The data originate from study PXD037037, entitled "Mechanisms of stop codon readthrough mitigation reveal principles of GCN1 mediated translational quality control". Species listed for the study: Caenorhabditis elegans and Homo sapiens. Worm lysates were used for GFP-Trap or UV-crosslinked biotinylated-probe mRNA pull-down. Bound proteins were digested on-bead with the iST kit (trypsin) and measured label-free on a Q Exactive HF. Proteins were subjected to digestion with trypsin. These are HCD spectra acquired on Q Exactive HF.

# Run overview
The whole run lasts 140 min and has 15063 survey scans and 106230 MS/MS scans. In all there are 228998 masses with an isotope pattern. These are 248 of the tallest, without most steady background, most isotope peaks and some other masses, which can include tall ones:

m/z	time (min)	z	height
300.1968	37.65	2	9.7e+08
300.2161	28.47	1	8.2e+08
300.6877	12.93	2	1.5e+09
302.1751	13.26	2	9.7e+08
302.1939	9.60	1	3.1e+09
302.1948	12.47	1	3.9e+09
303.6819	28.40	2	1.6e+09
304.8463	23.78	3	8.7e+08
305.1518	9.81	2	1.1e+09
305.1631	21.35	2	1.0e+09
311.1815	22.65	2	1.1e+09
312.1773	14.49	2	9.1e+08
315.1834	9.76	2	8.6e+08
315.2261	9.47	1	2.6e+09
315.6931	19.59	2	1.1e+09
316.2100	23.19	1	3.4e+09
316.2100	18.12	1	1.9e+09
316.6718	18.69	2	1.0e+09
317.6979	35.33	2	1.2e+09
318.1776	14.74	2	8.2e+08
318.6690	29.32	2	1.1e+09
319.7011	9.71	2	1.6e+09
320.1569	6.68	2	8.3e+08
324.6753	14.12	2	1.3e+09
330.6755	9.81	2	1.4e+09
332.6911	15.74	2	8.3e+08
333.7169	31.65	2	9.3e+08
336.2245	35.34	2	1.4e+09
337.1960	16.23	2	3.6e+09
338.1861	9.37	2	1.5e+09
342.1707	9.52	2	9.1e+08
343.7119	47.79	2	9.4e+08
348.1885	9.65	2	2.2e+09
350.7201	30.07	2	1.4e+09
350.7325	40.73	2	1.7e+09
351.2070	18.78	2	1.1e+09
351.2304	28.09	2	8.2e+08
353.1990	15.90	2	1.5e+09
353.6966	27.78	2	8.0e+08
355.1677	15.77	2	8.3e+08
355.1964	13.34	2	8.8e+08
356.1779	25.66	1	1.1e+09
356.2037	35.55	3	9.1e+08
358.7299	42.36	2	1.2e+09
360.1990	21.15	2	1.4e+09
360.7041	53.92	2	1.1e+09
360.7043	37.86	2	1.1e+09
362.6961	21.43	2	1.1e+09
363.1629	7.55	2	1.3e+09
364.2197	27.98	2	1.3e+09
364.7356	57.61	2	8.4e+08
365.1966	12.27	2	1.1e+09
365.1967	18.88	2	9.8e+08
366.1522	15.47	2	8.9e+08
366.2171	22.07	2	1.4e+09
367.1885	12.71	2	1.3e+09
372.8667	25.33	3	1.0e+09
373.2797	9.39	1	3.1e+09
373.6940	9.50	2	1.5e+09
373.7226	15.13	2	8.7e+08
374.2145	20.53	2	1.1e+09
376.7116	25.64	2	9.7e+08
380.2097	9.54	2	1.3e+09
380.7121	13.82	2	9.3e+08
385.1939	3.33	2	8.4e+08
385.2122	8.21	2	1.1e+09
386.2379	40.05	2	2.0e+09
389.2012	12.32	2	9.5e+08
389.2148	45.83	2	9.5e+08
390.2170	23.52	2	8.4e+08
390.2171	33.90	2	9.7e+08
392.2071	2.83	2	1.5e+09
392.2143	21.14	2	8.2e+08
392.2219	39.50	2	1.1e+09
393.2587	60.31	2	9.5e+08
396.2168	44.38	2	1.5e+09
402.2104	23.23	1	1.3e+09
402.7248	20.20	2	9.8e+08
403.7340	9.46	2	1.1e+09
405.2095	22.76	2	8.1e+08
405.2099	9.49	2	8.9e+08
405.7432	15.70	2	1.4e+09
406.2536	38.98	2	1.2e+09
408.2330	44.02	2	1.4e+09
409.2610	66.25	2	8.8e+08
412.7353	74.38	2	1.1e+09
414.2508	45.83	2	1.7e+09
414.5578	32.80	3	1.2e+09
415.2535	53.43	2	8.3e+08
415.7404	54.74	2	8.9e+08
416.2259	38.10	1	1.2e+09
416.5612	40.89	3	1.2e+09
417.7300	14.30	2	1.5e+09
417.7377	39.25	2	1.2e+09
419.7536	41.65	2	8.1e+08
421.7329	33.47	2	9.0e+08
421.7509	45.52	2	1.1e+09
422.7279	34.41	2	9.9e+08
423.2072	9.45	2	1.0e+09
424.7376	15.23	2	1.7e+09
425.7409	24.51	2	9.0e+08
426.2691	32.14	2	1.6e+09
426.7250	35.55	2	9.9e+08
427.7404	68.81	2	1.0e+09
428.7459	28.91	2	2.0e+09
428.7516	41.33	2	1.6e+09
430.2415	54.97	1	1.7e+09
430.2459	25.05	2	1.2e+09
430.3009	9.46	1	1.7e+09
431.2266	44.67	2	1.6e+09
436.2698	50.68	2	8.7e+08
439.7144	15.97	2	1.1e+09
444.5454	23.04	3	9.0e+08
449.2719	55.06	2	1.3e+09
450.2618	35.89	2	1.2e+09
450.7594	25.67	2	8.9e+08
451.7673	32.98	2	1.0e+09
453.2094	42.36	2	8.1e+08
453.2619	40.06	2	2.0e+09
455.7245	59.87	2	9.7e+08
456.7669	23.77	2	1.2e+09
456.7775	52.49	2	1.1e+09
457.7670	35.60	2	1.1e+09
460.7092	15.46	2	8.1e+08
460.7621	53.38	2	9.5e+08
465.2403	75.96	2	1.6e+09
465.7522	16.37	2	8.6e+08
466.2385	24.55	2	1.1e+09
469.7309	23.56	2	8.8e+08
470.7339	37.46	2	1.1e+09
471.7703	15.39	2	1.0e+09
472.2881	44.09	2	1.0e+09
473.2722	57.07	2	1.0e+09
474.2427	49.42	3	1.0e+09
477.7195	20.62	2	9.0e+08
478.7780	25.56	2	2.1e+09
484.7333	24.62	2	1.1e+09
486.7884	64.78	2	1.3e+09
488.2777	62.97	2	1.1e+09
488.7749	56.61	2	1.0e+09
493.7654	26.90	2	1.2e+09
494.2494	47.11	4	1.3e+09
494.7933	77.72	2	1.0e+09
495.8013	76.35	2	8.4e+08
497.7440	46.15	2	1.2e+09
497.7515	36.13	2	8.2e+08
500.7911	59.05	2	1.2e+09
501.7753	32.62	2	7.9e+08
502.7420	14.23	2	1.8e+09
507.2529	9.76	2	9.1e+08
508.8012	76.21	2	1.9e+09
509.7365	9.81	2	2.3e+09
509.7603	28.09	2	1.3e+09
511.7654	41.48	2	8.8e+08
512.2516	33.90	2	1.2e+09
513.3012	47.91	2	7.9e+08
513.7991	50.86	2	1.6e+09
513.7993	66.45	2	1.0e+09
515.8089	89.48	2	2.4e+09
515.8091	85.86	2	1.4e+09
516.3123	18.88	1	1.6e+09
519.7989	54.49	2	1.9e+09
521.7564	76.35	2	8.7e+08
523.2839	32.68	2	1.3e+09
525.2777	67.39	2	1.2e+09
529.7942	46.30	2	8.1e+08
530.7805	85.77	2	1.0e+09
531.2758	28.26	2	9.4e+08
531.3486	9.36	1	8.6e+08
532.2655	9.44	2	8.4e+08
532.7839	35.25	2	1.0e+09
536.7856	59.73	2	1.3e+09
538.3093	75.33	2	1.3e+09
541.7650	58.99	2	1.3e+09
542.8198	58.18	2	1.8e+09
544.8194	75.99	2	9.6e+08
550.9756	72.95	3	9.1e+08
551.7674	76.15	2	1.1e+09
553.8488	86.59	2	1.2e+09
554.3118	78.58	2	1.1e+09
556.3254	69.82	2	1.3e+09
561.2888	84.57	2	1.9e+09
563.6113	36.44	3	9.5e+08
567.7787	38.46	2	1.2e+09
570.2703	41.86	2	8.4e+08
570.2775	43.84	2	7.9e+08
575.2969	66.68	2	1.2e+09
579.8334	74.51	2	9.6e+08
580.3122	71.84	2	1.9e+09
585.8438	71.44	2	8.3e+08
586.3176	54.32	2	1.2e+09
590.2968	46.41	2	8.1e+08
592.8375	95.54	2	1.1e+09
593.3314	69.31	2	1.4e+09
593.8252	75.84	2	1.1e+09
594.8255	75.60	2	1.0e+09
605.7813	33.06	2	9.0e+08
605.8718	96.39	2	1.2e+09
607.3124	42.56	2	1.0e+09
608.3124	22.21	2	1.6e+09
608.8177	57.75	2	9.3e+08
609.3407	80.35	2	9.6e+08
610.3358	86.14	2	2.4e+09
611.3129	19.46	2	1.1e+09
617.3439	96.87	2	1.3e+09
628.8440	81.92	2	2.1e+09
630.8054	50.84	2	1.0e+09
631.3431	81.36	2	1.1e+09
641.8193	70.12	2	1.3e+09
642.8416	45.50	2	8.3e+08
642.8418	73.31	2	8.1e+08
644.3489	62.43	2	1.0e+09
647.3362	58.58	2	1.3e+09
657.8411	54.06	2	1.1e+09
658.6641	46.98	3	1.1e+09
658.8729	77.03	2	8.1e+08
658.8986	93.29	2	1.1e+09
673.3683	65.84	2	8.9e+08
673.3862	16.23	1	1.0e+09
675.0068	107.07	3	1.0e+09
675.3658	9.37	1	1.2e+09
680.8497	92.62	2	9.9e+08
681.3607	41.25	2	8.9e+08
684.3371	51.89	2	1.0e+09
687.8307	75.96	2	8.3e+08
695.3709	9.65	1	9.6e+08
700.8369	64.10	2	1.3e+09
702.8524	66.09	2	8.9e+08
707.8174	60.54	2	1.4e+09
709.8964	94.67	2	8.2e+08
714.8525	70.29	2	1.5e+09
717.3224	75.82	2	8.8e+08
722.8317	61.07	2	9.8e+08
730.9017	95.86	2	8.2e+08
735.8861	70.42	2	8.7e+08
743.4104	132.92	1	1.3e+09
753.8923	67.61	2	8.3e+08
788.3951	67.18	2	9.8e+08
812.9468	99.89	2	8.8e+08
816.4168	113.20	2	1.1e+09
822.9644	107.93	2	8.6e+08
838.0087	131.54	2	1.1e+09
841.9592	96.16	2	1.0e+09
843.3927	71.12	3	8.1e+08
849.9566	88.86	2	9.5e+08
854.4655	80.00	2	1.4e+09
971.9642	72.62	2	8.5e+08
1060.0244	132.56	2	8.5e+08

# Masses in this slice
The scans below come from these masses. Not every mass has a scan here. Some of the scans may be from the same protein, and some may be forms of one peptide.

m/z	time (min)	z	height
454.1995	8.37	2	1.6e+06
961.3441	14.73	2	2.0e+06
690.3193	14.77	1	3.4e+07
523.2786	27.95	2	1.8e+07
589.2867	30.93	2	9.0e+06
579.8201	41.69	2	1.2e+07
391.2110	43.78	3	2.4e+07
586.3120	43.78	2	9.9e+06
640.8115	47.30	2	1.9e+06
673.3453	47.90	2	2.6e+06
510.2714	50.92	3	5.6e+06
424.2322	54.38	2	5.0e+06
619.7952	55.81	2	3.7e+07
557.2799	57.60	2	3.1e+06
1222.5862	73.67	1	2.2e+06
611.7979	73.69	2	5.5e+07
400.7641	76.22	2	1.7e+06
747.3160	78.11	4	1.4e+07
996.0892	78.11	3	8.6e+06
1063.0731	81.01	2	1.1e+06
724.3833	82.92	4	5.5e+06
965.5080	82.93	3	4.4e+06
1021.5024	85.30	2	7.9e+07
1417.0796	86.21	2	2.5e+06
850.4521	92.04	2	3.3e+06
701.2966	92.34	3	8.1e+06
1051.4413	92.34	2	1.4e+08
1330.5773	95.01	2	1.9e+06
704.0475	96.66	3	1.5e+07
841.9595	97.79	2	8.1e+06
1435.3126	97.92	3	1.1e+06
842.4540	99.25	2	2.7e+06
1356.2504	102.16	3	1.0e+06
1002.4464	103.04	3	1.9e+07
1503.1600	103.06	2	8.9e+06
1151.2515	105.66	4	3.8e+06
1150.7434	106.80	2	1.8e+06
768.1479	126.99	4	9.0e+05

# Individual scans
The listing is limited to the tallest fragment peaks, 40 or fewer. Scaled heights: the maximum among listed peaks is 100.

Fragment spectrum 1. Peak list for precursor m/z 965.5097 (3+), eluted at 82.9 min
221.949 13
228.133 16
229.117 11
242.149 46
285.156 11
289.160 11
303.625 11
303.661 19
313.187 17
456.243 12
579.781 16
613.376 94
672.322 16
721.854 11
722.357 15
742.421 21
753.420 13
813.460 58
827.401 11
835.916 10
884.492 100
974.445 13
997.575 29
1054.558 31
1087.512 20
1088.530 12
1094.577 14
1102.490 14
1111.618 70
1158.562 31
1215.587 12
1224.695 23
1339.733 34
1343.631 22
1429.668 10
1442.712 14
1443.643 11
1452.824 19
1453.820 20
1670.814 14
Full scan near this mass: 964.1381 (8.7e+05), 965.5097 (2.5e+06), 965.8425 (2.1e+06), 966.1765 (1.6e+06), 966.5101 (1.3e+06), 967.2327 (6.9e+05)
Identified fragments: {"y2": 289.160, "y5": 613.376, "y6": 742.421, "y7": 813.460, "y8": 884.492, "y9": 997.575, "y10": 1111.618, "y11": 1224.695, "y12": 1339.733, "y13": 1452.824, "b3": 242.149, "b4": 313.187, "b9": 827.401, "b10": 974.445, "b11": 1087.512, "b12": 1158.562, "b12^2+": 579.781, "b13": 1215.587, "b14": 1343.631, "b14^2+": 672.322, "b15": 1442.712, "b15^2+": 721.854, "b17": 1670.814, "b17^2+": 835.916, "y10-NH3": 1094.577, "QV internal": 228.133, "LD internal": 229.117, "GQV internal": 285.156, "QVLD internal": 456.243, "b15^2+ M+1": 722.357, "y13 M+1": 1453.820}
Proposed peptide: AAVAGEDGRM[+15.9949]IAGQVLDINLAAEPKVNR
Certainty: 99%

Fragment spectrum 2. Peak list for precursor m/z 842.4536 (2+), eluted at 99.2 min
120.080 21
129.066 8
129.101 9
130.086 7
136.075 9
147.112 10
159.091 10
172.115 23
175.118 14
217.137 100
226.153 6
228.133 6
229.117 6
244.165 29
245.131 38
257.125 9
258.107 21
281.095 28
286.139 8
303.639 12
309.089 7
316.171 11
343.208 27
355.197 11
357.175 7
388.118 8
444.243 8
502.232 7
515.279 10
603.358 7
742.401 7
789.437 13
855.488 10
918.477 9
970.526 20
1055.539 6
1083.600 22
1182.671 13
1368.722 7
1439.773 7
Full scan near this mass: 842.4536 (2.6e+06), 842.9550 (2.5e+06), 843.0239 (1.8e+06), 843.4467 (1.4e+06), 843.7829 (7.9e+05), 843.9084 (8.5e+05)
Identified fragments: {"y1": 147.112, "y2": 244.165, "y4": 444.243, "y5": 515.279, "y7": 742.401, "y8": 855.488, "y9": 970.526, "y10": 1083.600, "y11": 1182.671, "y13": 1368.722, "y14": 1439.773, "b2": 245.131, "b3": 316.171, "b5": 502.232, "y1-H2O": 129.101, "y1-NH3": 130.086, "y2-H2O": 226.153, "y3-H2O": 355.197, "a2": 217.137, "AG internal": 129.066, "IN internal": 228.133, "Q[+0.9840]V internal": 229.117, "AGQ[+0.9840] internal": 258.107, "GQ[+0.9840]V internal": 286.139, "AGQ[+0.9840]V internal": 357.175}
Proposed peptide: MIAGQ[+0.9840]VLDINLAAEPK
Certainty: 98%

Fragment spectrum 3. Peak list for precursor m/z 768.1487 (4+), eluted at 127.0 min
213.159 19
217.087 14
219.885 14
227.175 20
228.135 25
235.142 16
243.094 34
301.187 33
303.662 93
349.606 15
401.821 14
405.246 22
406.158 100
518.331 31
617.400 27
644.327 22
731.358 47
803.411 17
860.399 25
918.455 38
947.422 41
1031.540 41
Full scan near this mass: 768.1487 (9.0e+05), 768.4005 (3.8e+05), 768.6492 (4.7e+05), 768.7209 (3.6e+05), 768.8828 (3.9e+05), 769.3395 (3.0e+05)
Identified fragments: {"y3": 301.187, "y6": 644.327, "y7": 731.358, "y8": 860.399, "b2": 227.175}
Proposed peptide: LLAENNEIISNIRDSVINLSESVEDGPK as its M+1 isotope
Certainty: 55%

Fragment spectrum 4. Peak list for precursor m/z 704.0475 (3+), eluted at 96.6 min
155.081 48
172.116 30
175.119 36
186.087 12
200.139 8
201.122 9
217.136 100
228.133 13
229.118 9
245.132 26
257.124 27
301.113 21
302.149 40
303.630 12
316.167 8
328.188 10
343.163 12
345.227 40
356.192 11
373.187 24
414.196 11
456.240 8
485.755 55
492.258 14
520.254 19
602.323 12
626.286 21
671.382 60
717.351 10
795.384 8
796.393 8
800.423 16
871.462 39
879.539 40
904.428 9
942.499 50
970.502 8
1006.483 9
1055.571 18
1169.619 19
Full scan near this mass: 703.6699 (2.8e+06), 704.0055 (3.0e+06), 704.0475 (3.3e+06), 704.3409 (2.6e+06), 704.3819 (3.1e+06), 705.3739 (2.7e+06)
Identified fragments: {"y1": 175.119, "y5": 671.382, "y6": 800.423, "y7": 871.462, "y8": 942.499, "y10": 1169.619, "b2": 245.132, "b3": 316.167, "b4": 373.187, "a2": 217.136, "precursor^2+": 1055.571, "GQ internal": 186.087, "QV-CO internal": 200.139, "LD-CO internal": 201.122, "QV internal": 228.133, "LD internal": 229.118, "AGQ internal": 257.124, "VLD internal": 328.188, "DIN internal": 343.163, "AGQV internal": 356.192}
Proposed peptide: MIAGQVLDINLAAEPK[+58.0055]VNR
Certainty: 70%

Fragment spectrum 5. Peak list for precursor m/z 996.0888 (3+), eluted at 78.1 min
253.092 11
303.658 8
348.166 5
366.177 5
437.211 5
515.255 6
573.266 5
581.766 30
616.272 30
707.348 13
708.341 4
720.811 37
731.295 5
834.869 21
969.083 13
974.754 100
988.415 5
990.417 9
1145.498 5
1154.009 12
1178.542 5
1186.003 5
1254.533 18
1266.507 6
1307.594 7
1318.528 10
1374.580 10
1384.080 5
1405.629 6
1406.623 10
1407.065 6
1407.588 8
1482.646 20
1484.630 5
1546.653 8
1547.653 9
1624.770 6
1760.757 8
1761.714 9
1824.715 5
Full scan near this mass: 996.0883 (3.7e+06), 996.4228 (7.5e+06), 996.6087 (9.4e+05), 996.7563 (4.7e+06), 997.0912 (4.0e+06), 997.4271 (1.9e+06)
Identified fragments: {"y4": 616.272, "y5": 731.295, "y8^2+": 581.766, "y10^2+": 720.811, "y12^2+": 834.869, "b5": 515.255, "b12": 1318.528, "b14": 1546.653, "b16": 1824.715, "b20^2+": 1186.003, "y8-NH3": 1145.498, "y23-NH3^2+": 1407.065, "b12-CH4SO": 1254.533, "b14-CH4SO": 1482.646, "precursor-CH4SO^3+": 974.754, "precursor-NH3^3+": 990.417, "b14 M+1": 1547.653}
Proposed peptide: RSAAEM[+15.9949]YGSSFDLDYDFQRDYYDR
Certainty: 90%

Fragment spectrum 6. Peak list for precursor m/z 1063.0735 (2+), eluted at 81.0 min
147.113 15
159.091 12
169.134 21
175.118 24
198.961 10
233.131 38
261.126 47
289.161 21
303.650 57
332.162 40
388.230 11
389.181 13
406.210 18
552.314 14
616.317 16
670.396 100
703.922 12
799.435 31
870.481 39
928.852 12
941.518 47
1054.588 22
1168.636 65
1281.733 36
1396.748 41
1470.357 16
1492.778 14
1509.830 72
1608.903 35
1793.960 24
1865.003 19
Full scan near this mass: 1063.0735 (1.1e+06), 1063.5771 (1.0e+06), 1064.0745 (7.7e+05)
Identified fragments: {"y1": 175.118, "y2": 289.161, "y3": 388.230, "y5": 670.396, "y6": 799.435, "y7": 870.481, "y8": 941.518, "y9": 1054.588, "y10": 1168.636, "y11": 1281.733, "y12": 1396.748, "y13": 1509.830, "y14": 1608.903, "y16": 1793.960, "y17": 1865.003, "b2": 261.126, "b3": 332.162, "b4": 389.181, "b6": 616.317, "b6-CH4SO": 552.314, "a2": 233.131}
Proposed peptide: M[+15.9949]IAGQVLDINLAAEPK[+57.0215]VNR
Certainty: 75%

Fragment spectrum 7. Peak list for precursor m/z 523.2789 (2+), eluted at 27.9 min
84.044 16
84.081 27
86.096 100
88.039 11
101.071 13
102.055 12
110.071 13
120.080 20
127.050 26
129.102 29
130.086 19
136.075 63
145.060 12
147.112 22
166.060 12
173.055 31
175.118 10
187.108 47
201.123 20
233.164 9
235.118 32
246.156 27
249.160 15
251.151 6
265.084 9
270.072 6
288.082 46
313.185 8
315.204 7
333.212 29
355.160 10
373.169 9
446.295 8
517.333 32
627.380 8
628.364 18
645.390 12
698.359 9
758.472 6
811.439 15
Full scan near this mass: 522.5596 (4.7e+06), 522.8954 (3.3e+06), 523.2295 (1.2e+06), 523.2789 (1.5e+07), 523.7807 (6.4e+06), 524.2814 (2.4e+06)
Identified fragments: {"y1": 147.112, "y2": 333.212, "y3": 446.295, "y4": 517.333, "y5": 645.390, "y6": 758.472, "b2": 173.055, "b3": 288.082, "y1-H2O": 129.102, "y1-NH3": 130.086, "y2-H2O": 315.204, "y5-NH3": 628.364, "b3-H2O": 270.072, "a2": 145.060, "LQA internal": 313.185, "Q-NH3 immonium": 84.044, "K-NH3 immonium": 84.081, "L/I immonium": 86.096, "D immonium": 88.039, "Q immonium": 101.071}
Proposed peptide: GDDLQAIK[+58.0055]K
Certainty: 75%

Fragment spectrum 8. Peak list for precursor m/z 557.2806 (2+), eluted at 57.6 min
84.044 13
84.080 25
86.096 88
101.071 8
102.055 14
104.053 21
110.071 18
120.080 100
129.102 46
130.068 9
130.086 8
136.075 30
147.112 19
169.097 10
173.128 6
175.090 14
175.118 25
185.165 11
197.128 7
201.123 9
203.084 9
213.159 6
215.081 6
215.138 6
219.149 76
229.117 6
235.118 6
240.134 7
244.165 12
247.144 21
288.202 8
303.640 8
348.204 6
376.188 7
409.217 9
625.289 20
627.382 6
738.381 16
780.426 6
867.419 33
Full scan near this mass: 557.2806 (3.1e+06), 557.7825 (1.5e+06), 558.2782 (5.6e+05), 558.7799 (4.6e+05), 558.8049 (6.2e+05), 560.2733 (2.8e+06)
Identified fragments: {"y1": 175.118, "y3": 409.217, "y5": 625.289, "y6": 738.381, "y7": 867.419, "b2": 247.144, "b3": 376.188, "a2": 219.149, "LS-CO internal": 173.128, "LS internal": 201.123, "VE internal": 229.117, "E-H2O immonium": 84.044, "L/I immonium": 86.096, "E immonium": 102.055, "F immonium": 120.080, "Y immonium": 136.075}
Proposed peptide: FVELSEAYR
Certainty: 99%

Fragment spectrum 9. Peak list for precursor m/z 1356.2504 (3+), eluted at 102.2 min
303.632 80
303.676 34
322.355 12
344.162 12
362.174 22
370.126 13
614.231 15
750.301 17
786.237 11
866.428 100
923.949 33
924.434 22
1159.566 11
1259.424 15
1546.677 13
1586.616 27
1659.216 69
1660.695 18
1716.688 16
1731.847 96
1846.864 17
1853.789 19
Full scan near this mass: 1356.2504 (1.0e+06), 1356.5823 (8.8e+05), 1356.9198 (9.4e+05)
Identified fragments: {"y14": 1731.847, "y14^2+": 866.428, "y15": 1846.864, "y15^2+": 923.949, "y27^2+": 1659.216, "b3": 362.174, "b7": 750.301, "b3-H2O": 344.162, "PEEEE internal": 614.231}
Proposed peptide: M[+15.9949]LTESGDPEEEEEEEEELVDPLTTVREQ[+0.9840]C[+57.0215]EQLEK
Certainty: 25%
Competing matches: M[+15.9949]LTESGDPEEEEEEEEELVDPLTTVREQC[+57.0215]EQ[+0.9840]LEK (confidence 25%)

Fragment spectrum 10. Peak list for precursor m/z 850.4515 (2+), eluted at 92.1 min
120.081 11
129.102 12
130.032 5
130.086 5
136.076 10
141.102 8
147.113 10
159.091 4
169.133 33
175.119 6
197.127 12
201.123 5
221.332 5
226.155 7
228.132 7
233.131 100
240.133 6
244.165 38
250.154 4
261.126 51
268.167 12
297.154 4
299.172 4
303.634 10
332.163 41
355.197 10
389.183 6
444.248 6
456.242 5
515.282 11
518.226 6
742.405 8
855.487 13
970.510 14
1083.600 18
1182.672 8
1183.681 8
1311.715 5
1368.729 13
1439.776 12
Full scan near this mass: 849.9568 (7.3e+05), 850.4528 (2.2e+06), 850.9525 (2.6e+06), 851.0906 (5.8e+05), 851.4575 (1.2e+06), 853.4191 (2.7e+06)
Against scan 2, the neutral mass is about 16.00 Da heavier. Recurring here: scan 2's y5, y7, y8, y9, y10, y11, y13 and y14. Shifted by that mass: scan 2's b2 to 261.126, b3 to 332.163, b5 to 518.226.
Identified fragments: {"y1": 147.113, "y2": 244.165, "y4": 444.248, "y5": 515.282, "y7": 742.405, "y8": 855.487, "y9": 970.510, "y10": 1083.600, "y11": 1182.672, "y12": 1311.715, "y13": 1368.729, "y14": 1439.776, "b2": 261.126, "b3": 332.163, "b4": 389.183, "b5": 518.226, "y1-H2O": 129.102, "y1-NH3": 130.086, "y2-H2O": 226.155, "y3-H2O": 355.197, "b2-CH4SO": 197.127, "b3-CH4SO": 268.167, "a2": 233.131, "IN internal": 228.132, "NLA internal": 299.172, "LDIN internal": 456.242, "y11 M+1": 1183.681}
Proposed peptide: M[+15.9949]IAGQ[+0.9840]VLDINLAAEPK
Certainty: 99%

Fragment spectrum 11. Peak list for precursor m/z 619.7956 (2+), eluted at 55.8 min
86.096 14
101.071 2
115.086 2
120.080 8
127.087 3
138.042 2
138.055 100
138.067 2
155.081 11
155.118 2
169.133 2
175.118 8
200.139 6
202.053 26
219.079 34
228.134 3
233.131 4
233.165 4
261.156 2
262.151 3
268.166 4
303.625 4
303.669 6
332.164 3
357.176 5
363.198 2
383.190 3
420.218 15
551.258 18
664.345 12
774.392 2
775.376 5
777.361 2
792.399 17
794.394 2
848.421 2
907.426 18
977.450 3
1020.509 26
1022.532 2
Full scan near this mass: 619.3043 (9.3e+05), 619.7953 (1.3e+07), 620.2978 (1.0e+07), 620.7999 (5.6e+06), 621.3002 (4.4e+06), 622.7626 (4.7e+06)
Identified fragments: {"y1": 175.118, "y2": 262.151, "y3": 363.198, "y4": 420.218, "y5": 551.258, "y6": 664.345, "y7": 792.399, "y8": 907.426, "y9": 1020.509, "b2": 219.079, "b3": 332.164, "b9": 977.450, "y7-H2O": 774.392, "y7-NH3": 775.376, "b2-CH4SO": 155.081, "b3-CH4SO": 268.166, "b4-CH4SO": 383.190, "LDQ internal": 357.176, "L/I immonium": 86.096, "Q immonium": 101.071}
Proposed peptide: AM[+15.9949]LDQLMGTSR
Certainty: 99%

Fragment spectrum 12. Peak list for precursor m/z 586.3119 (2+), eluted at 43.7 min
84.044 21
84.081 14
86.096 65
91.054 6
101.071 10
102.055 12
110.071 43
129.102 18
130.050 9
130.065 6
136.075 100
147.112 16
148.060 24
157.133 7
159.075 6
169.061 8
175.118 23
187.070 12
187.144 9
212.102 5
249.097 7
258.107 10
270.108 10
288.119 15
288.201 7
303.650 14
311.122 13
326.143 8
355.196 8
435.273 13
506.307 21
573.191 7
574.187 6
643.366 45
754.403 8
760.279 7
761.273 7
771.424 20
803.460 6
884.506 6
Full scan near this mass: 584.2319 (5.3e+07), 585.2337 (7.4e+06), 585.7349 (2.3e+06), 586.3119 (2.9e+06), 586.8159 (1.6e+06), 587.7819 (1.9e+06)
Identified fragments: {"y1": 175.118, "y2": 288.201, "y3": 435.273, "y4": 506.307, "y5": 643.366, "y6": 771.424, "y7": 884.506, "b2": 187.070, "b3": 288.119, "y6-NH3": 754.403, "b2-H2O": 169.061, "b3-H2O": 270.108, "a1": 102.055, "a2": 159.075, "E-H2O immonium": 84.044, "L/I immonium": 86.096, "Q immonium": 101.071, "H immonium": 110.071}
Proposed peptide: EGTLQHAFLR
Certainty: 99%

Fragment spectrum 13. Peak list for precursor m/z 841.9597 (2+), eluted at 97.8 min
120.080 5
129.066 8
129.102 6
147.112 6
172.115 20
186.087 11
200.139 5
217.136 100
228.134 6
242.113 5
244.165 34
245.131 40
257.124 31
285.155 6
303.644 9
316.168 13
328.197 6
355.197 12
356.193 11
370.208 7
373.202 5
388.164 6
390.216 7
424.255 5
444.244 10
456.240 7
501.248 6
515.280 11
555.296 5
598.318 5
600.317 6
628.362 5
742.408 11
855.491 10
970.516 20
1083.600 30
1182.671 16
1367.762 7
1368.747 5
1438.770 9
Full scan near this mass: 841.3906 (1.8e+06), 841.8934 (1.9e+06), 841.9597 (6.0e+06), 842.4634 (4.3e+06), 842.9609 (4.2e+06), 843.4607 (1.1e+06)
Against scan 2, this peptide measures about 0.99 Da lighter. The peaks in common include scan 2's y2, y4, y5, y7, y8, y9, y10 and y11. Shifted by that mass: scan 2's b5 to 501.248, y13 to 1367.762.
Identified fragments: {"y1": 147.112, "y2": 244.165, "y4": 444.244, "y5": 515.280, "y6": 628.362, "y7": 742.408, "y8": 855.491, "y9": 970.516, "y10": 1083.600, "y11": 1182.671, "y13": 1367.762, "b2": 245.131, "b3": 316.168, "b5": 501.248, "b6": 600.317, "y1-H2O": 129.102, "y3-H2O": 355.197, "a2": 217.136, "AG internal": 129.066, "GQ internal": 186.087, "QV-CO internal": 200.139, "QV internal": 228.134, "AGQ internal": 257.124, "GQV internal": 285.155, "AGQV internal": 356.193, "IAGQ internal": 370.208}
Proposed peptide: MIAGQVLDINLAAEPK
Certainty: 99%

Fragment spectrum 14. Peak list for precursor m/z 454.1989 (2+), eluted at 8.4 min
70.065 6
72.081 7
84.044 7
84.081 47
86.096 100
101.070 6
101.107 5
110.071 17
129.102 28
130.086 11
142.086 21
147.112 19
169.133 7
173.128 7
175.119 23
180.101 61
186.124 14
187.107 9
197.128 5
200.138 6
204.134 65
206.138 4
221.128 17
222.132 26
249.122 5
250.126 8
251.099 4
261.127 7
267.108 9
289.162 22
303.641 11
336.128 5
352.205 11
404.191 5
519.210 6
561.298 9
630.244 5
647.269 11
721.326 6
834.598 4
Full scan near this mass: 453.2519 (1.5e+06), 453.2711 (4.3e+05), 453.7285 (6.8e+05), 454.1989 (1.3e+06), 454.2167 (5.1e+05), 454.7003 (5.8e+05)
Identified fragments: {"y1": 175.119, "y2": 289.162, "y3": 404.191, "y4": 519.210, "y5": 647.269, "b2": 261.127, "y5-NH3": 630.244, "b2-CH4SO": 197.128, "Q-NH3 immonium": 84.044, "L/I immonium": 86.096, "Q immonium": 101.070}
Proposed peptide: LM[+15.9949]QDDNR
Certainty: 99%

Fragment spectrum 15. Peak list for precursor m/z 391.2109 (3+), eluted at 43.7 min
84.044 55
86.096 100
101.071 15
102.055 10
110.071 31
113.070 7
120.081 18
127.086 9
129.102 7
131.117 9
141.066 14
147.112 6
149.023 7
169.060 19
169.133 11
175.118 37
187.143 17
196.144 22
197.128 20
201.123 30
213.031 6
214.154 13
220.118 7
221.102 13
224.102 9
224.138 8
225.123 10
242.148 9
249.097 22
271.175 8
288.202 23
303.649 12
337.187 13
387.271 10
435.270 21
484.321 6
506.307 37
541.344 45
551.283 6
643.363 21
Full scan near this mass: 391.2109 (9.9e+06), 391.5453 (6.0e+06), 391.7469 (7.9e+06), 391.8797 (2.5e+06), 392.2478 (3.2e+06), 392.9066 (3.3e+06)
The same neutral mass as scan 12, in a different charge state and at about the same time. The peaks in common include that scan's y1, y2, y3, y4 and y5.
Identified fragments: {"y1": 175.118, "y2": 288.202, "y3": 435.270, "y4": 506.307, "y5": 643.363, "y2-NH3": 271.175, "b2-H2O": 169.060, "a1": 102.055, "LQ-CO internal": 214.154, "LQ internal": 242.148, "E-H2O immonium": 84.044, "L/I immonium": 86.096, "Q immonium": 101.071, "H immonium": 110.071, "F immonium": 120.081}
Proposed peptide: EGTLQHAFLR
Certainty: 99%

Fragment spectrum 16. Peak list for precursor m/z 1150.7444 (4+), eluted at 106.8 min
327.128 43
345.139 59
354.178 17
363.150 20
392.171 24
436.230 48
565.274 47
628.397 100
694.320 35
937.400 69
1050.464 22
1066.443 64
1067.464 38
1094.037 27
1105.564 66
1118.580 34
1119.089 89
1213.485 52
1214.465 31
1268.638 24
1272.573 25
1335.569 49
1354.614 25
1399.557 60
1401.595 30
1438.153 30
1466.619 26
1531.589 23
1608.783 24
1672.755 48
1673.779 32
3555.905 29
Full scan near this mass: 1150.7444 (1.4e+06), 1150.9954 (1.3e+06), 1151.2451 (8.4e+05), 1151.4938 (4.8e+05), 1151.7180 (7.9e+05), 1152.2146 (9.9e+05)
Identified fragments: {"y3": 436.230, "y4": 565.274, "y5": 694.320, "y7": 937.400, "y8": 1066.443, "y9": 1213.485, "y10": 1399.557, "b4": 363.150, "b29^3+": 1067.464, "b4-H2O": 345.139, "DNP internal": 327.128}
Proposed peptide: SSTSPSIINEDVIINGHSHEDDNPFAEYMWM[+15.9949]ENEEEFNR as its M+1 isotope
Certainty: 40%
Competing matches: SSTSPSIINEDVIIN[+0.9840]GHSHEDDNPFAEYMWM[+15.9949]ENEEEFNR (confidence 15%)

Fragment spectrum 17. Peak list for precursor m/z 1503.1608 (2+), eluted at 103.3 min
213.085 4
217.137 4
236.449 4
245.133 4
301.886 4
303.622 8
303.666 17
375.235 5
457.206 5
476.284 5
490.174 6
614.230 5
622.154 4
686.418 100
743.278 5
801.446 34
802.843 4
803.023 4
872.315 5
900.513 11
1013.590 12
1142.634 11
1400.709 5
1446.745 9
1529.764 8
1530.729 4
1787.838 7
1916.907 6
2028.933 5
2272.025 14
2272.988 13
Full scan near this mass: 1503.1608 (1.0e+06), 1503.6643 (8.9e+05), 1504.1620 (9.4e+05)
Identified fragments: {"y3": 375.235, "y4": 476.284, "y6": 686.418, "y7": 801.446, "y8": 900.513, "y9": 1013.590, "y10": 1142.634, "y12": 1400.709, "y13": 1529.764, "y15": 1787.838, "y16": 1916.907, "y19": 2272.025, "b2": 245.133, "y17-NH3": 2028.933, "b4-H2O": 457.206, "a2": 217.137, "DP internal": 213.085, "PEEEE internal": 614.230}
Proposed peptide: MLTESGDPEEEEEEEEELVDPLTTVR
Certainty: 99%

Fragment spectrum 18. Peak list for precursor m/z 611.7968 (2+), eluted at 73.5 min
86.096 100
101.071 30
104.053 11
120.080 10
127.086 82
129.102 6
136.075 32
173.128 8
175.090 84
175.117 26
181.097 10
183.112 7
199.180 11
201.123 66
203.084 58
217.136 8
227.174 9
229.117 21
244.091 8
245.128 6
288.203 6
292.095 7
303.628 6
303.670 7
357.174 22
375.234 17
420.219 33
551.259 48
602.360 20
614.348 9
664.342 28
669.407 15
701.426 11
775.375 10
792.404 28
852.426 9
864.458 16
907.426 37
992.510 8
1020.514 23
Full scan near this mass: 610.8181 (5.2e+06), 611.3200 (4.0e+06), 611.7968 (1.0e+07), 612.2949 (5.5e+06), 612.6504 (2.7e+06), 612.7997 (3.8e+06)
Against scan 11, this peptide measures about 16.00 Da lighter. The peaks in common include that scan's y1, y4, y5, y6, y7, y8 and y9. Moved by the same mass: that scan's b2 to 203.084.
Identified fragments: {"y1": 175.117, "y4": 420.219, "y5": 551.259, "y6": 664.342, "y7": 792.404, "y8": 907.426, "y9": 1020.514, "b2": 203.084, "y7-NH3": 775.375, "a2": 175.090, "LD-CO internal": 201.123, "LD internal": 229.117, "DQ internal": 244.091, "LDQ internal": 357.174, "L/I immonium": 86.096, "Q immonium": 101.071, "M immonium": 104.053}
Proposed peptide: AMLDQLMGTSR
Certainty: 99%

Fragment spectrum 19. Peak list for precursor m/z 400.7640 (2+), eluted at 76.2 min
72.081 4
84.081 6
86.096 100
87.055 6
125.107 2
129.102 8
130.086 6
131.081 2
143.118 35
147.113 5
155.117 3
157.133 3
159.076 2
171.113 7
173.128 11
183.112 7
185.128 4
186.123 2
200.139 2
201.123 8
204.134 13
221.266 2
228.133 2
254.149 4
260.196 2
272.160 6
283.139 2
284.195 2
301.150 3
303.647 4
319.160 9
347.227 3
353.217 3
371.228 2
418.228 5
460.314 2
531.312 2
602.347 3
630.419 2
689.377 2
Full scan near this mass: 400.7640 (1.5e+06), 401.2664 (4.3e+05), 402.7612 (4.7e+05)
Identified fragments: {"y1": 147.113, "y2": 260.196, "y3": 347.227, "y4": 460.314, "y6": 630.419, "b2": 171.113, "b3": 228.133, "y1-H2O": 129.102, "y1-NH3": 130.086, "a2": 143.118, "a3": 200.139, "LS-CO internal": 173.128, "LS-H2O internal": 183.112, "LS internal": 201.123, "LGI internal": 284.195, "GILS internal": 371.228, "K-NH3 immonium": 84.081, "L/I immonium": 86.096}
Proposed peptide: GLGILSLK
Certainty: 85%

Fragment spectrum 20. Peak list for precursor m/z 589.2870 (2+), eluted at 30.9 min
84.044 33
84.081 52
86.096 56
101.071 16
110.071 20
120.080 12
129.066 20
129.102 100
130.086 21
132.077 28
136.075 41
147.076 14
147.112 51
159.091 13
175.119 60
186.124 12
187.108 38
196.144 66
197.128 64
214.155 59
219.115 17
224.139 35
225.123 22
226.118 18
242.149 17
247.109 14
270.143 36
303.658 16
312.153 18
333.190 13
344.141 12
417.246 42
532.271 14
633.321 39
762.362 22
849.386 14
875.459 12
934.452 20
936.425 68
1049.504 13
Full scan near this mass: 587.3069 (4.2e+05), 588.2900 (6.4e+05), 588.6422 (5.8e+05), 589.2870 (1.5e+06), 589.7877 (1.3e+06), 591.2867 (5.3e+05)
Identified fragments: {"y1": 175.119, "y3": 417.246, "y4": 532.271, "y5": 633.321, "y6": 762.362, "y7": 849.386, "y8": 936.425, "y9": 1049.504, "b2": 242.149, "b2-H2O": 224.139, "b2-NH3": 225.123, "b3-NH3": 312.153, "a1": 101.071, "a2": 214.155, "E-H2O immonium": 84.044, "L/I immonium": 86.096}
Proposed peptide: QLSSETDLER
Certainty: 99%

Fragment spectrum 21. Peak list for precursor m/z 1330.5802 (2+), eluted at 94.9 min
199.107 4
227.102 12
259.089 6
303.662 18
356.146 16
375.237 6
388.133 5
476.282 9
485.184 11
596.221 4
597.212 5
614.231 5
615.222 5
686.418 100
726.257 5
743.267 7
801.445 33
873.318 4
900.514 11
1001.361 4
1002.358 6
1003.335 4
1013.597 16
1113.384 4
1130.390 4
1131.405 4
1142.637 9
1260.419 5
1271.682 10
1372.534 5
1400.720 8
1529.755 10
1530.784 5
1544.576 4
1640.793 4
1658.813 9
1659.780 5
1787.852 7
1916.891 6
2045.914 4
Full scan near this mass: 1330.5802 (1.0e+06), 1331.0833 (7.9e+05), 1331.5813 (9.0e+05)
Against scan 17, the neutral mass is about 345.16 Da lighter. The peaks in common include that scan's y7, y8, y9, y10, y12, y13, y15 and y16.
Identified fragments: {"y3": 375.237, "y4": 476.282, "y6": 686.418, "y7": 801.445, "y8": 900.514, "y9": 1013.597, "y10": 1142.637, "y11": 1271.682, "y12": 1400.720, "y13": 1529.755, "y14": 1658.813, "y15": 1787.852, "y16": 1916.891, "y17": 2045.914, "b6": 615.222, "b8": 873.318, "b9": 1002.358, "b10": 1131.405, "b11": 1260.419, "y14-H2O": 1640.793, "b6-H2O": 597.212, "b7-H2O": 726.257, "b10-H2O": 1113.384, "PE-CO internal": 199.107, "PE internal": 227.102, "PEE internal": 356.146, "EEE internal": 388.133, "PEEE internal": 485.184, "PEEEE internal": 614.231, "PEEEEE internal": 743.267}
Proposed peptide: ESGDPEEEEEEEEELVDPLTTVR
Certainty: 99%

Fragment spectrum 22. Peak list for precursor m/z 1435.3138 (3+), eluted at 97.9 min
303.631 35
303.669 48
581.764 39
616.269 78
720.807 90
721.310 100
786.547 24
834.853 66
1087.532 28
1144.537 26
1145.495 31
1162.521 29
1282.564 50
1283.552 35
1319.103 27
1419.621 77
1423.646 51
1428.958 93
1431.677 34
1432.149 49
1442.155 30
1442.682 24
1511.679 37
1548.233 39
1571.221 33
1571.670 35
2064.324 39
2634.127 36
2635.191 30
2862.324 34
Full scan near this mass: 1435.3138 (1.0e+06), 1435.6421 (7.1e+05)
Identified fragments: {"y4": 616.269, "y8": 1162.521, "y8^2+": 581.764, "y10^2+": 720.807, "y24^2+": 1442.155, "b12": 1282.564, "b13": 1419.621, "b27": 2862.324, "y8-NH3": 1145.495, "precursor-NH3^3+": 1428.958, "y10^2+ M+1": 721.310}
Proposed peptide: RSAAEMYGSVTEHPSPSPLLSSSFDLDYDFQRDYYDR as its M+2 isotope
Certainty: 60%

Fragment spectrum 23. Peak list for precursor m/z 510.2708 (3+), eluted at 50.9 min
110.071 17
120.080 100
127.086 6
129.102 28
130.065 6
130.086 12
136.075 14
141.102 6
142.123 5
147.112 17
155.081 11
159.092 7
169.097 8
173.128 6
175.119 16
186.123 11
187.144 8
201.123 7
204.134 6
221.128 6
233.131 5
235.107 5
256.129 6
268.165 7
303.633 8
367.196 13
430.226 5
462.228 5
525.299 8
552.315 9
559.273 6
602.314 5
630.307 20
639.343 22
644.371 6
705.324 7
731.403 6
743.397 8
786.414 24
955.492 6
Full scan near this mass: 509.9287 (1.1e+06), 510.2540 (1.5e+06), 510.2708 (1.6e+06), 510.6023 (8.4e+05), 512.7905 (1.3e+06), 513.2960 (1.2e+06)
Identified fragments: {"y1": 147.112, "y2": 204.134, "y3": 367.196, "y4": 552.315, "y5": 639.343, "y6": 786.414, "b4": 430.226, "b5": 559.273, "b6": 630.307, "b7": 743.397, "y1-H2O": 129.102, "y1-NH3": 130.086, "y2-H2O": 186.123, "a6": 602.314, "FS internal": 235.107, "F immonium": 120.080, "Y immonium": 136.075}
Proposed peptide: KSDVEAIFSK[+57.0215]YGK
Certainty: 90%

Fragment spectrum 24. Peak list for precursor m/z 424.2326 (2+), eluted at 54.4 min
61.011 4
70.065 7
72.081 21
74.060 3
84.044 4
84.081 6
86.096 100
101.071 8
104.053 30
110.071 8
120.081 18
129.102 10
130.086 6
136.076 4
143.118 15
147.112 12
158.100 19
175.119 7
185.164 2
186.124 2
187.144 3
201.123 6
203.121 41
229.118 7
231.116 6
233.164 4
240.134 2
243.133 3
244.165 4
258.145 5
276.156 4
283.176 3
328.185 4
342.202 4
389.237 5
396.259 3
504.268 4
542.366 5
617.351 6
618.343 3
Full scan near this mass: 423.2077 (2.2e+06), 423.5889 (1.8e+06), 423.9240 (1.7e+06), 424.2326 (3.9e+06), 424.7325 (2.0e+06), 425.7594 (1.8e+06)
Identified fragments: {"y1": 147.112, "y2": 276.156, "y3": 389.237, "y4": 504.268, "y5": 617.351, "b2": 231.116, "y1-H2O": 129.102, "y1-NH3": 130.086, "y2-H2O": 258.145, "a2": 203.121, "ID-CO internal": 201.123, "ID internal": 229.118, "LE internal": 243.133, "VID internal": 328.185, "IDL internal": 342.202, "V immonium": 72.081, "E-H2O immonium": 84.044, "K-NH3 immonium": 84.081, "L/I immonium": 86.096, "M immonium": 104.053}
Proposed peptide: MVIDLEK
Certainty: 99%

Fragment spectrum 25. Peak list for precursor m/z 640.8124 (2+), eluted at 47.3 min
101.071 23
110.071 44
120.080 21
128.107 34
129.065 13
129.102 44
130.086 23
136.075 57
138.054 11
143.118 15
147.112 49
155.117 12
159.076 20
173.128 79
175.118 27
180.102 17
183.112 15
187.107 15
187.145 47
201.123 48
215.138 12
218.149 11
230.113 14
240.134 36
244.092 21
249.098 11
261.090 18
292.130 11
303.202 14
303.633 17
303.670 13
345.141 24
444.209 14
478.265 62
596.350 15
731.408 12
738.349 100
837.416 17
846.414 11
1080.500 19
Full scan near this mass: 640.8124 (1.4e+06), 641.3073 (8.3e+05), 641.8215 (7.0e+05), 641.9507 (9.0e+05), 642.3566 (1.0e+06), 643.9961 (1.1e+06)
Identified fragments: {"y1": 147.112, "y2": 218.149, "y4": 478.265, "y6": 738.349, "y7": 837.416, "y10": 1080.500, "b2": 201.123, "b5": 444.209, "y1-H2O": 129.102, "y1-NH3": 130.086, "b2-H2O": 183.112, "b3-H2O": 240.134, "a2": 173.128, "GA-CO internal": 101.071, "GA internal": 129.065, "TG internal": 159.076, "TGA internal": 230.113, "GAD internal": 244.092, "P[+15.9949]M[+15.9949] internal": 261.090, "TGAD internal": 345.141, "Y immonium": 136.075}
Proposed peptide: VTGADVP[+15.9949]M[+15.9949]PYAK
Certainty: 75%

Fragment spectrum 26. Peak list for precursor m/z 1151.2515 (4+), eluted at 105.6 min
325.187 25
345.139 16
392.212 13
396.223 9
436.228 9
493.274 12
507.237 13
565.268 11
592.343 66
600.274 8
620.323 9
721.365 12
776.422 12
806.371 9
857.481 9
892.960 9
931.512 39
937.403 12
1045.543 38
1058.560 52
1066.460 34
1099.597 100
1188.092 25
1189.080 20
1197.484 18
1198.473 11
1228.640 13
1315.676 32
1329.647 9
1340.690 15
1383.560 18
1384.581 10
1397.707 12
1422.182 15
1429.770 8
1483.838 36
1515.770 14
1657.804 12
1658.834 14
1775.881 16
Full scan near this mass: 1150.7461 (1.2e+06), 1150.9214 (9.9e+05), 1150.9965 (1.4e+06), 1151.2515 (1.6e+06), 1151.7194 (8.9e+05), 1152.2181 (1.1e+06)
Identified fragments: {"y3": 436.228, "y4": 565.268, "y7": 937.403, "y8": 1066.460, "y9": 1197.484, "y10": 1383.560, "b4-H2O": 345.139}
Proposed peptide: SSTSPSIINEDVIINGHSHEDDNPFAEYM[+15.9949]WMENEEEFNR as its M+3 isotope
Certainty: 40%
Competing matches: SSTSPSIINEDVIIN[+0.9840]GHSHEDDNPFAEYM[+15.9949]WMENEEEFNR as its M+2 isotope (confidence 10%)

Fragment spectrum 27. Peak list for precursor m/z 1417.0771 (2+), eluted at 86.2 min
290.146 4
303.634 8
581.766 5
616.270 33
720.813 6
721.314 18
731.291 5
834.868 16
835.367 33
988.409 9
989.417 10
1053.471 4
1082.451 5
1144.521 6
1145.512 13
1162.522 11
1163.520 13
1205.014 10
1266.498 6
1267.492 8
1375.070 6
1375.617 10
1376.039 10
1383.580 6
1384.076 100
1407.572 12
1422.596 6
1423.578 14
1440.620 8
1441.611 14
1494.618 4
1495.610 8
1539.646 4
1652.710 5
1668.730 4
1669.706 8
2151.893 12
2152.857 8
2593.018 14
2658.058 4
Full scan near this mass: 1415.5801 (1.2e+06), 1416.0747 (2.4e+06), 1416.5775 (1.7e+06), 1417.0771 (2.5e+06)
Identified fragments: {"y2": 290.146, "y4": 616.270, "y8": 1162.522, "y10": 1440.620, "y12": 1668.730, "y12^2+": 834.868, "y8-H2O": 1144.521, "y10-H2O": 1422.596, "precursor-CH4SO^2+": 1383.580, "y12^2+ M+1": 835.367, "y8 M+1": 1163.520, "precursor-CH4SO^2+ M+1": 1384.076, "y10 M+1": 1441.611}
Proposed peptide: SAAEM[+15.9949]YGSSFDLDYDFQRDYYDR as its M+3 isotope
Certainty: 90%

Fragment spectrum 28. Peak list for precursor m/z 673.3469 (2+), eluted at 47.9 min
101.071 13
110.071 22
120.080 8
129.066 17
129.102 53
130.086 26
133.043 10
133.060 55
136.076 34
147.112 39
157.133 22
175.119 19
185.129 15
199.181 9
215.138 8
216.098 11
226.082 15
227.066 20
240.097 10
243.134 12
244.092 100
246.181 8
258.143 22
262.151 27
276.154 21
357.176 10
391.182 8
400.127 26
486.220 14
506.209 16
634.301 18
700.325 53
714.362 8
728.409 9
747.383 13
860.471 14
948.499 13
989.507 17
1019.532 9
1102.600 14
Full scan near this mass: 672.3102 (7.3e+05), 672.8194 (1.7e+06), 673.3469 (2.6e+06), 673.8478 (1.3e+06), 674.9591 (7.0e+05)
Identified fragments: {"y1": 147.112, "y2": 276.154, "y3": 391.182, "y4": 506.209, "y5": 634.301, "y6": 747.383, "y7": 860.471, "y8": 989.507, "y9": 1102.600, "b2": 244.092, "b3": 357.176, "b4": 486.220, "y1-H2O": 129.102, "y1-NH3": 130.086, "y2-H2O": 258.143, "b2-H2O": 226.082, "b2-NH3": 227.066, "a2": 216.098, "LE-CO internal": 215.138, "LE internal": 243.134, "Q immonium": 101.071}
Proposed peptide: DQLELIKDDEK
Certainty: 99%

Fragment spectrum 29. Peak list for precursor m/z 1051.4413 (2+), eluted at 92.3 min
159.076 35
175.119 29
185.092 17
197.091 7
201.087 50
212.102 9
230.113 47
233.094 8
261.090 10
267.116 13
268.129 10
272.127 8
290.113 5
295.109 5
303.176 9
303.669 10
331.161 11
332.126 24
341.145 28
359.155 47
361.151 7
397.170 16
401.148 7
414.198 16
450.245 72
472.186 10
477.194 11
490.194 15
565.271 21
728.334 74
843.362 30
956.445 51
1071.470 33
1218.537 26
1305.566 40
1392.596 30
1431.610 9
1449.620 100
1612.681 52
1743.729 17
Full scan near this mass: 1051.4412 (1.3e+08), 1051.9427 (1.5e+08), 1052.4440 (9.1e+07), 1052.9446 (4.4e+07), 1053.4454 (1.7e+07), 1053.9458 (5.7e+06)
Identified fragments: {"y1": 175.119, "y2": 303.176, "y3": 450.245, "y4": 565.271, "y5": 728.334, "y6": 843.362, "y7": 956.445, "y8": 1071.470, "y9": 1218.537, "y10": 1305.566, "y11": 1392.596, "y12": 1449.620, "y13": 1612.681, "y14": 1743.729, "b2": 159.076, "b3": 230.113, "b4": 359.155, "b5": 490.194, "y12-H2O": 1431.610, "b3-H2O": 212.102, "b4-H2O": 341.145, "b5-H2O": 472.186, "a4": 331.161, "AE internal": 201.087, "EM-CO internal": 233.094, "EM internal": 261.090, "MY-CO internal": 267.116, "MY internal": 295.109, "AEM internal": 332.126}
Proposed peptide: SAAEMYGSSFDLDYDFQR
Certainty: 99%

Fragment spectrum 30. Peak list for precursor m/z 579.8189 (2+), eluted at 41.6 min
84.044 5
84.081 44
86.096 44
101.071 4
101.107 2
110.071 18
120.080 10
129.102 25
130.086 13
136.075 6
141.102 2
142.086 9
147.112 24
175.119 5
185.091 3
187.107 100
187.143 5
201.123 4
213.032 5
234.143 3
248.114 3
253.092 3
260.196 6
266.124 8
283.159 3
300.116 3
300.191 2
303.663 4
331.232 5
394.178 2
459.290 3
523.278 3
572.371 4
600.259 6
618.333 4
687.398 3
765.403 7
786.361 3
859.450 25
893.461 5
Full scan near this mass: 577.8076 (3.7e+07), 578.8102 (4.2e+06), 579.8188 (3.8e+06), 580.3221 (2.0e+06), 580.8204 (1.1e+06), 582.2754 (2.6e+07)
Identified fragments: {"y1": 147.112, "y2": 260.196, "y3": 331.232, "y4": 459.290, "y5": 572.371, "y6": 687.398, "y8": 859.450, "y9^2+": 523.278, "b2": 300.191, "y1-H2O": 129.102, "y1-NH3": 130.086, "Q-NH3 immonium": 84.044, "K-NH3 immonium": 84.081, "L/I immonium": 86.096, "Q immonium": 101.071, "K immonium": 101.107}
Proposed peptide: LK[+58.0055]GDDLQAIK
Certainty: 75%

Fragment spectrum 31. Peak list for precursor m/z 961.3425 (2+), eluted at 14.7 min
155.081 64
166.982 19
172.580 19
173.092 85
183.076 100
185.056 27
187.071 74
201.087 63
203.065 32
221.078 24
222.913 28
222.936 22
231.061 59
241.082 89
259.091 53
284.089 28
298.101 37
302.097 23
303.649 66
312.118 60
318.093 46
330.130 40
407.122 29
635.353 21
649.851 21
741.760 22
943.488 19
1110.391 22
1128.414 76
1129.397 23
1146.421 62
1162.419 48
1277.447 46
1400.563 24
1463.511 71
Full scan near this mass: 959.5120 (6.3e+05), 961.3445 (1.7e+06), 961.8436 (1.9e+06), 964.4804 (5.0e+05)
Identified fragments: {"y2": 203.065, "y3": 318.093, "y11": 1162.419, "y12": 1277.447, "y14": 1463.511, "b2": 201.087, "b3": 330.130, "b10": 1146.421, "y2-H2O": 185.056, "b2-H2O": 183.076, "b3-H2O": 312.118, "b10-H2O": 1128.414, "b10-NH3": 1129.397, "a2": 173.092, "EG internal": 187.071, "DD internal": 231.061, "EE-H2O internal": 241.082, "EE internal": 259.091, "GED-H2O internal": 284.089, "GED internal": 302.097}
Proposed peptide: EAEEGEDDRDSANGEDD[-18.0106]S
Certainty: 10%
Competing matches: EAEEGEDDRDSANGED[-18.0106]DS (confidence 10%); EAEEGEDD[-18.0106]RDSANGEDDS (confidence 10%); EAEEGEDDRD[-18.0106]SANGEDDS (confidence 10%)

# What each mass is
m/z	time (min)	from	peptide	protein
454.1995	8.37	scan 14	LM[+15.9949]QDDNR	MAN2A1 (or a close relative)
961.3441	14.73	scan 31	EAEEGEDDRDSANGEDD[-18.0106]S (only a guess)	HNRNPC, if the peptide is right
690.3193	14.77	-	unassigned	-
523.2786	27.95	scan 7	GDDLQAIK[+58.0055]K (uncertain)	HNRNPC, if the peptide is right
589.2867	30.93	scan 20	QLSSETDLER	WFS1
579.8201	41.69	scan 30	LK[+58.0055]GDDLQAIK (uncertain)	HNRNPC (or a close relative), if the peptide is right
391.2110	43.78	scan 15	EGTLQHAFLR	NCLN
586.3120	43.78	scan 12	EGTLQHAFLR	NCLN
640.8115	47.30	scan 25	VTGADVP[+15.9949]M[+15.9949]PYAK (uncertain)	PDHB, if the peptide is right
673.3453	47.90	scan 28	DQLELIKDDEK	HNRNPC (or a close relative)
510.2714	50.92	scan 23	KSDVEAIFSK[+57.0215]YGK	HNRNPC (or a close relative)
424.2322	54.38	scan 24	MVIDLEK	SYF2
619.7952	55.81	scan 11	AM[+15.9949]LDQLMGTSR	LUC7L2
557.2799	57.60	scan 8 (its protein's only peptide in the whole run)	FVELSEAYR	DNAJC4 (rests on one peptide)
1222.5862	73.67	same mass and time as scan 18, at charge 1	AMLDQLMGTSR	LUC7L2
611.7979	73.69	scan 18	AMLDQLMGTSR	LUC7L2
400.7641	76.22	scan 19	GLGILSLK	GCN1
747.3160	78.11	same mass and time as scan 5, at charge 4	RSAAEM[+15.9949]YGSSFDLDYDFQRDYYDR	a variant or close relative of HNRNPC
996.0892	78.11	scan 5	RSAAEM[+15.9949]YGSSFDLDYDFQRDYYDR	a variant or close relative of HNRNPC
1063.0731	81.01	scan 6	M[+15.9949]IAGQVLDINLAAEPK[+57.0215]VNR (uncertain)	HNRNPC, if the peptide is right
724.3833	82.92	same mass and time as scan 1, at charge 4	AAVAGEDGRM[+15.9949]IAGQVLDINLAAEPKVNR	HNRNPC
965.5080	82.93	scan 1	AAVAGEDGRM[+15.9949]IAGQVLDINLAAEPKVNR	HNRNPC
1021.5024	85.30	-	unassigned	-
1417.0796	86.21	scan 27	SAAEM[+15.9949]YGSSFDLDYDFQRDYYDR as its M+3 isotope	a variant or close relative of HNRNPC
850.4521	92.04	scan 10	M[+15.9949]IAGQ[+0.9840]VLDINLAAEPK	HNRNPC
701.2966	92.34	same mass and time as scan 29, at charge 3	SAAEMYGSSFDLDYDFQR	a variant or close relative of HNRNPC
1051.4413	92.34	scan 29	SAAEMYGSSFDLDYDFQR	a variant or close relative of HNRNPC
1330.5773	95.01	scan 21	ESGDPEEEEEEEEELVDPLTTVR	UQCRH (or a close relative)
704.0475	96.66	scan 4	MIAGQVLDINLAAEPK[+58.0055]VNR (uncertain)	HNRNPC, if the peptide is right
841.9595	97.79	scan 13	MIAGQVLDINLAAEPK	HNRNPC
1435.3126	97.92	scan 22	RSAAEMYGSVTEHPSPSPLLSSSFDLDYDFQRDYYDR as its M+2 isotope (uncertain)	HNRNPC, if the peptide is right
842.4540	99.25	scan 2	MIAGQ[+0.9840]VLDINLAAEPK	HNRNPC
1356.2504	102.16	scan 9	M[+15.9949]LTESGDPEEEEEEEEELVDPLTTVREQ[+0.9840]C[+57.0215]EQLEK (only a guess)	UQCRH (or a close relative), if the peptide is right
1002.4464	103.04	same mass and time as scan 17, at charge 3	MLTESGDPEEEEEEEEELVDPLTTVR	UQCRH (or a close relative)
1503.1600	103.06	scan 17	MLTESGDPEEEEEEEEELVDPLTTVR	UQCRH (or a close relative)
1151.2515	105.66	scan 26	SSTSPSIINEDVIINGHSHEDDNPFAEYM[+15.9949]WMENEEEFNR as its M+3 isotope (only a guess)	PAIP2, if the peptide is right
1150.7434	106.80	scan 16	SSTSPSIINEDVIINGHSHEDDNPFAEYMWM[+15.9949]ENEEEFNR as its M+1 isotope (only a guess)	PAIP2, if the peptide is right
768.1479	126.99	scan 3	LLAENNEIISNIRDSVINLSESVEDGPK as its M+1 isotope (uncertain)	MAN2A1, if the peptide is right

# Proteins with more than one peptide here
- Scans 1, 2, 5, 10, 13, 23, 27, 28 and 29: 7 peptides of Heterogeneous nuclear ribonucleoproteins C1/C2 (HNRNPC, P07910, Homo sapiens) or of its close relatives. Scans 4, 6, 7, 22, 30 and 31 may belong here too.
- Scans 17 and 21: 2 peptides of Cytochrome b-c1 complex subunit 6, mitochondrial (UQCRH, P07919, Homo sapiens). These scans cover residues 9-34 of its 91 residues. Each could also come from a close relative. Scan 9 may belong here too.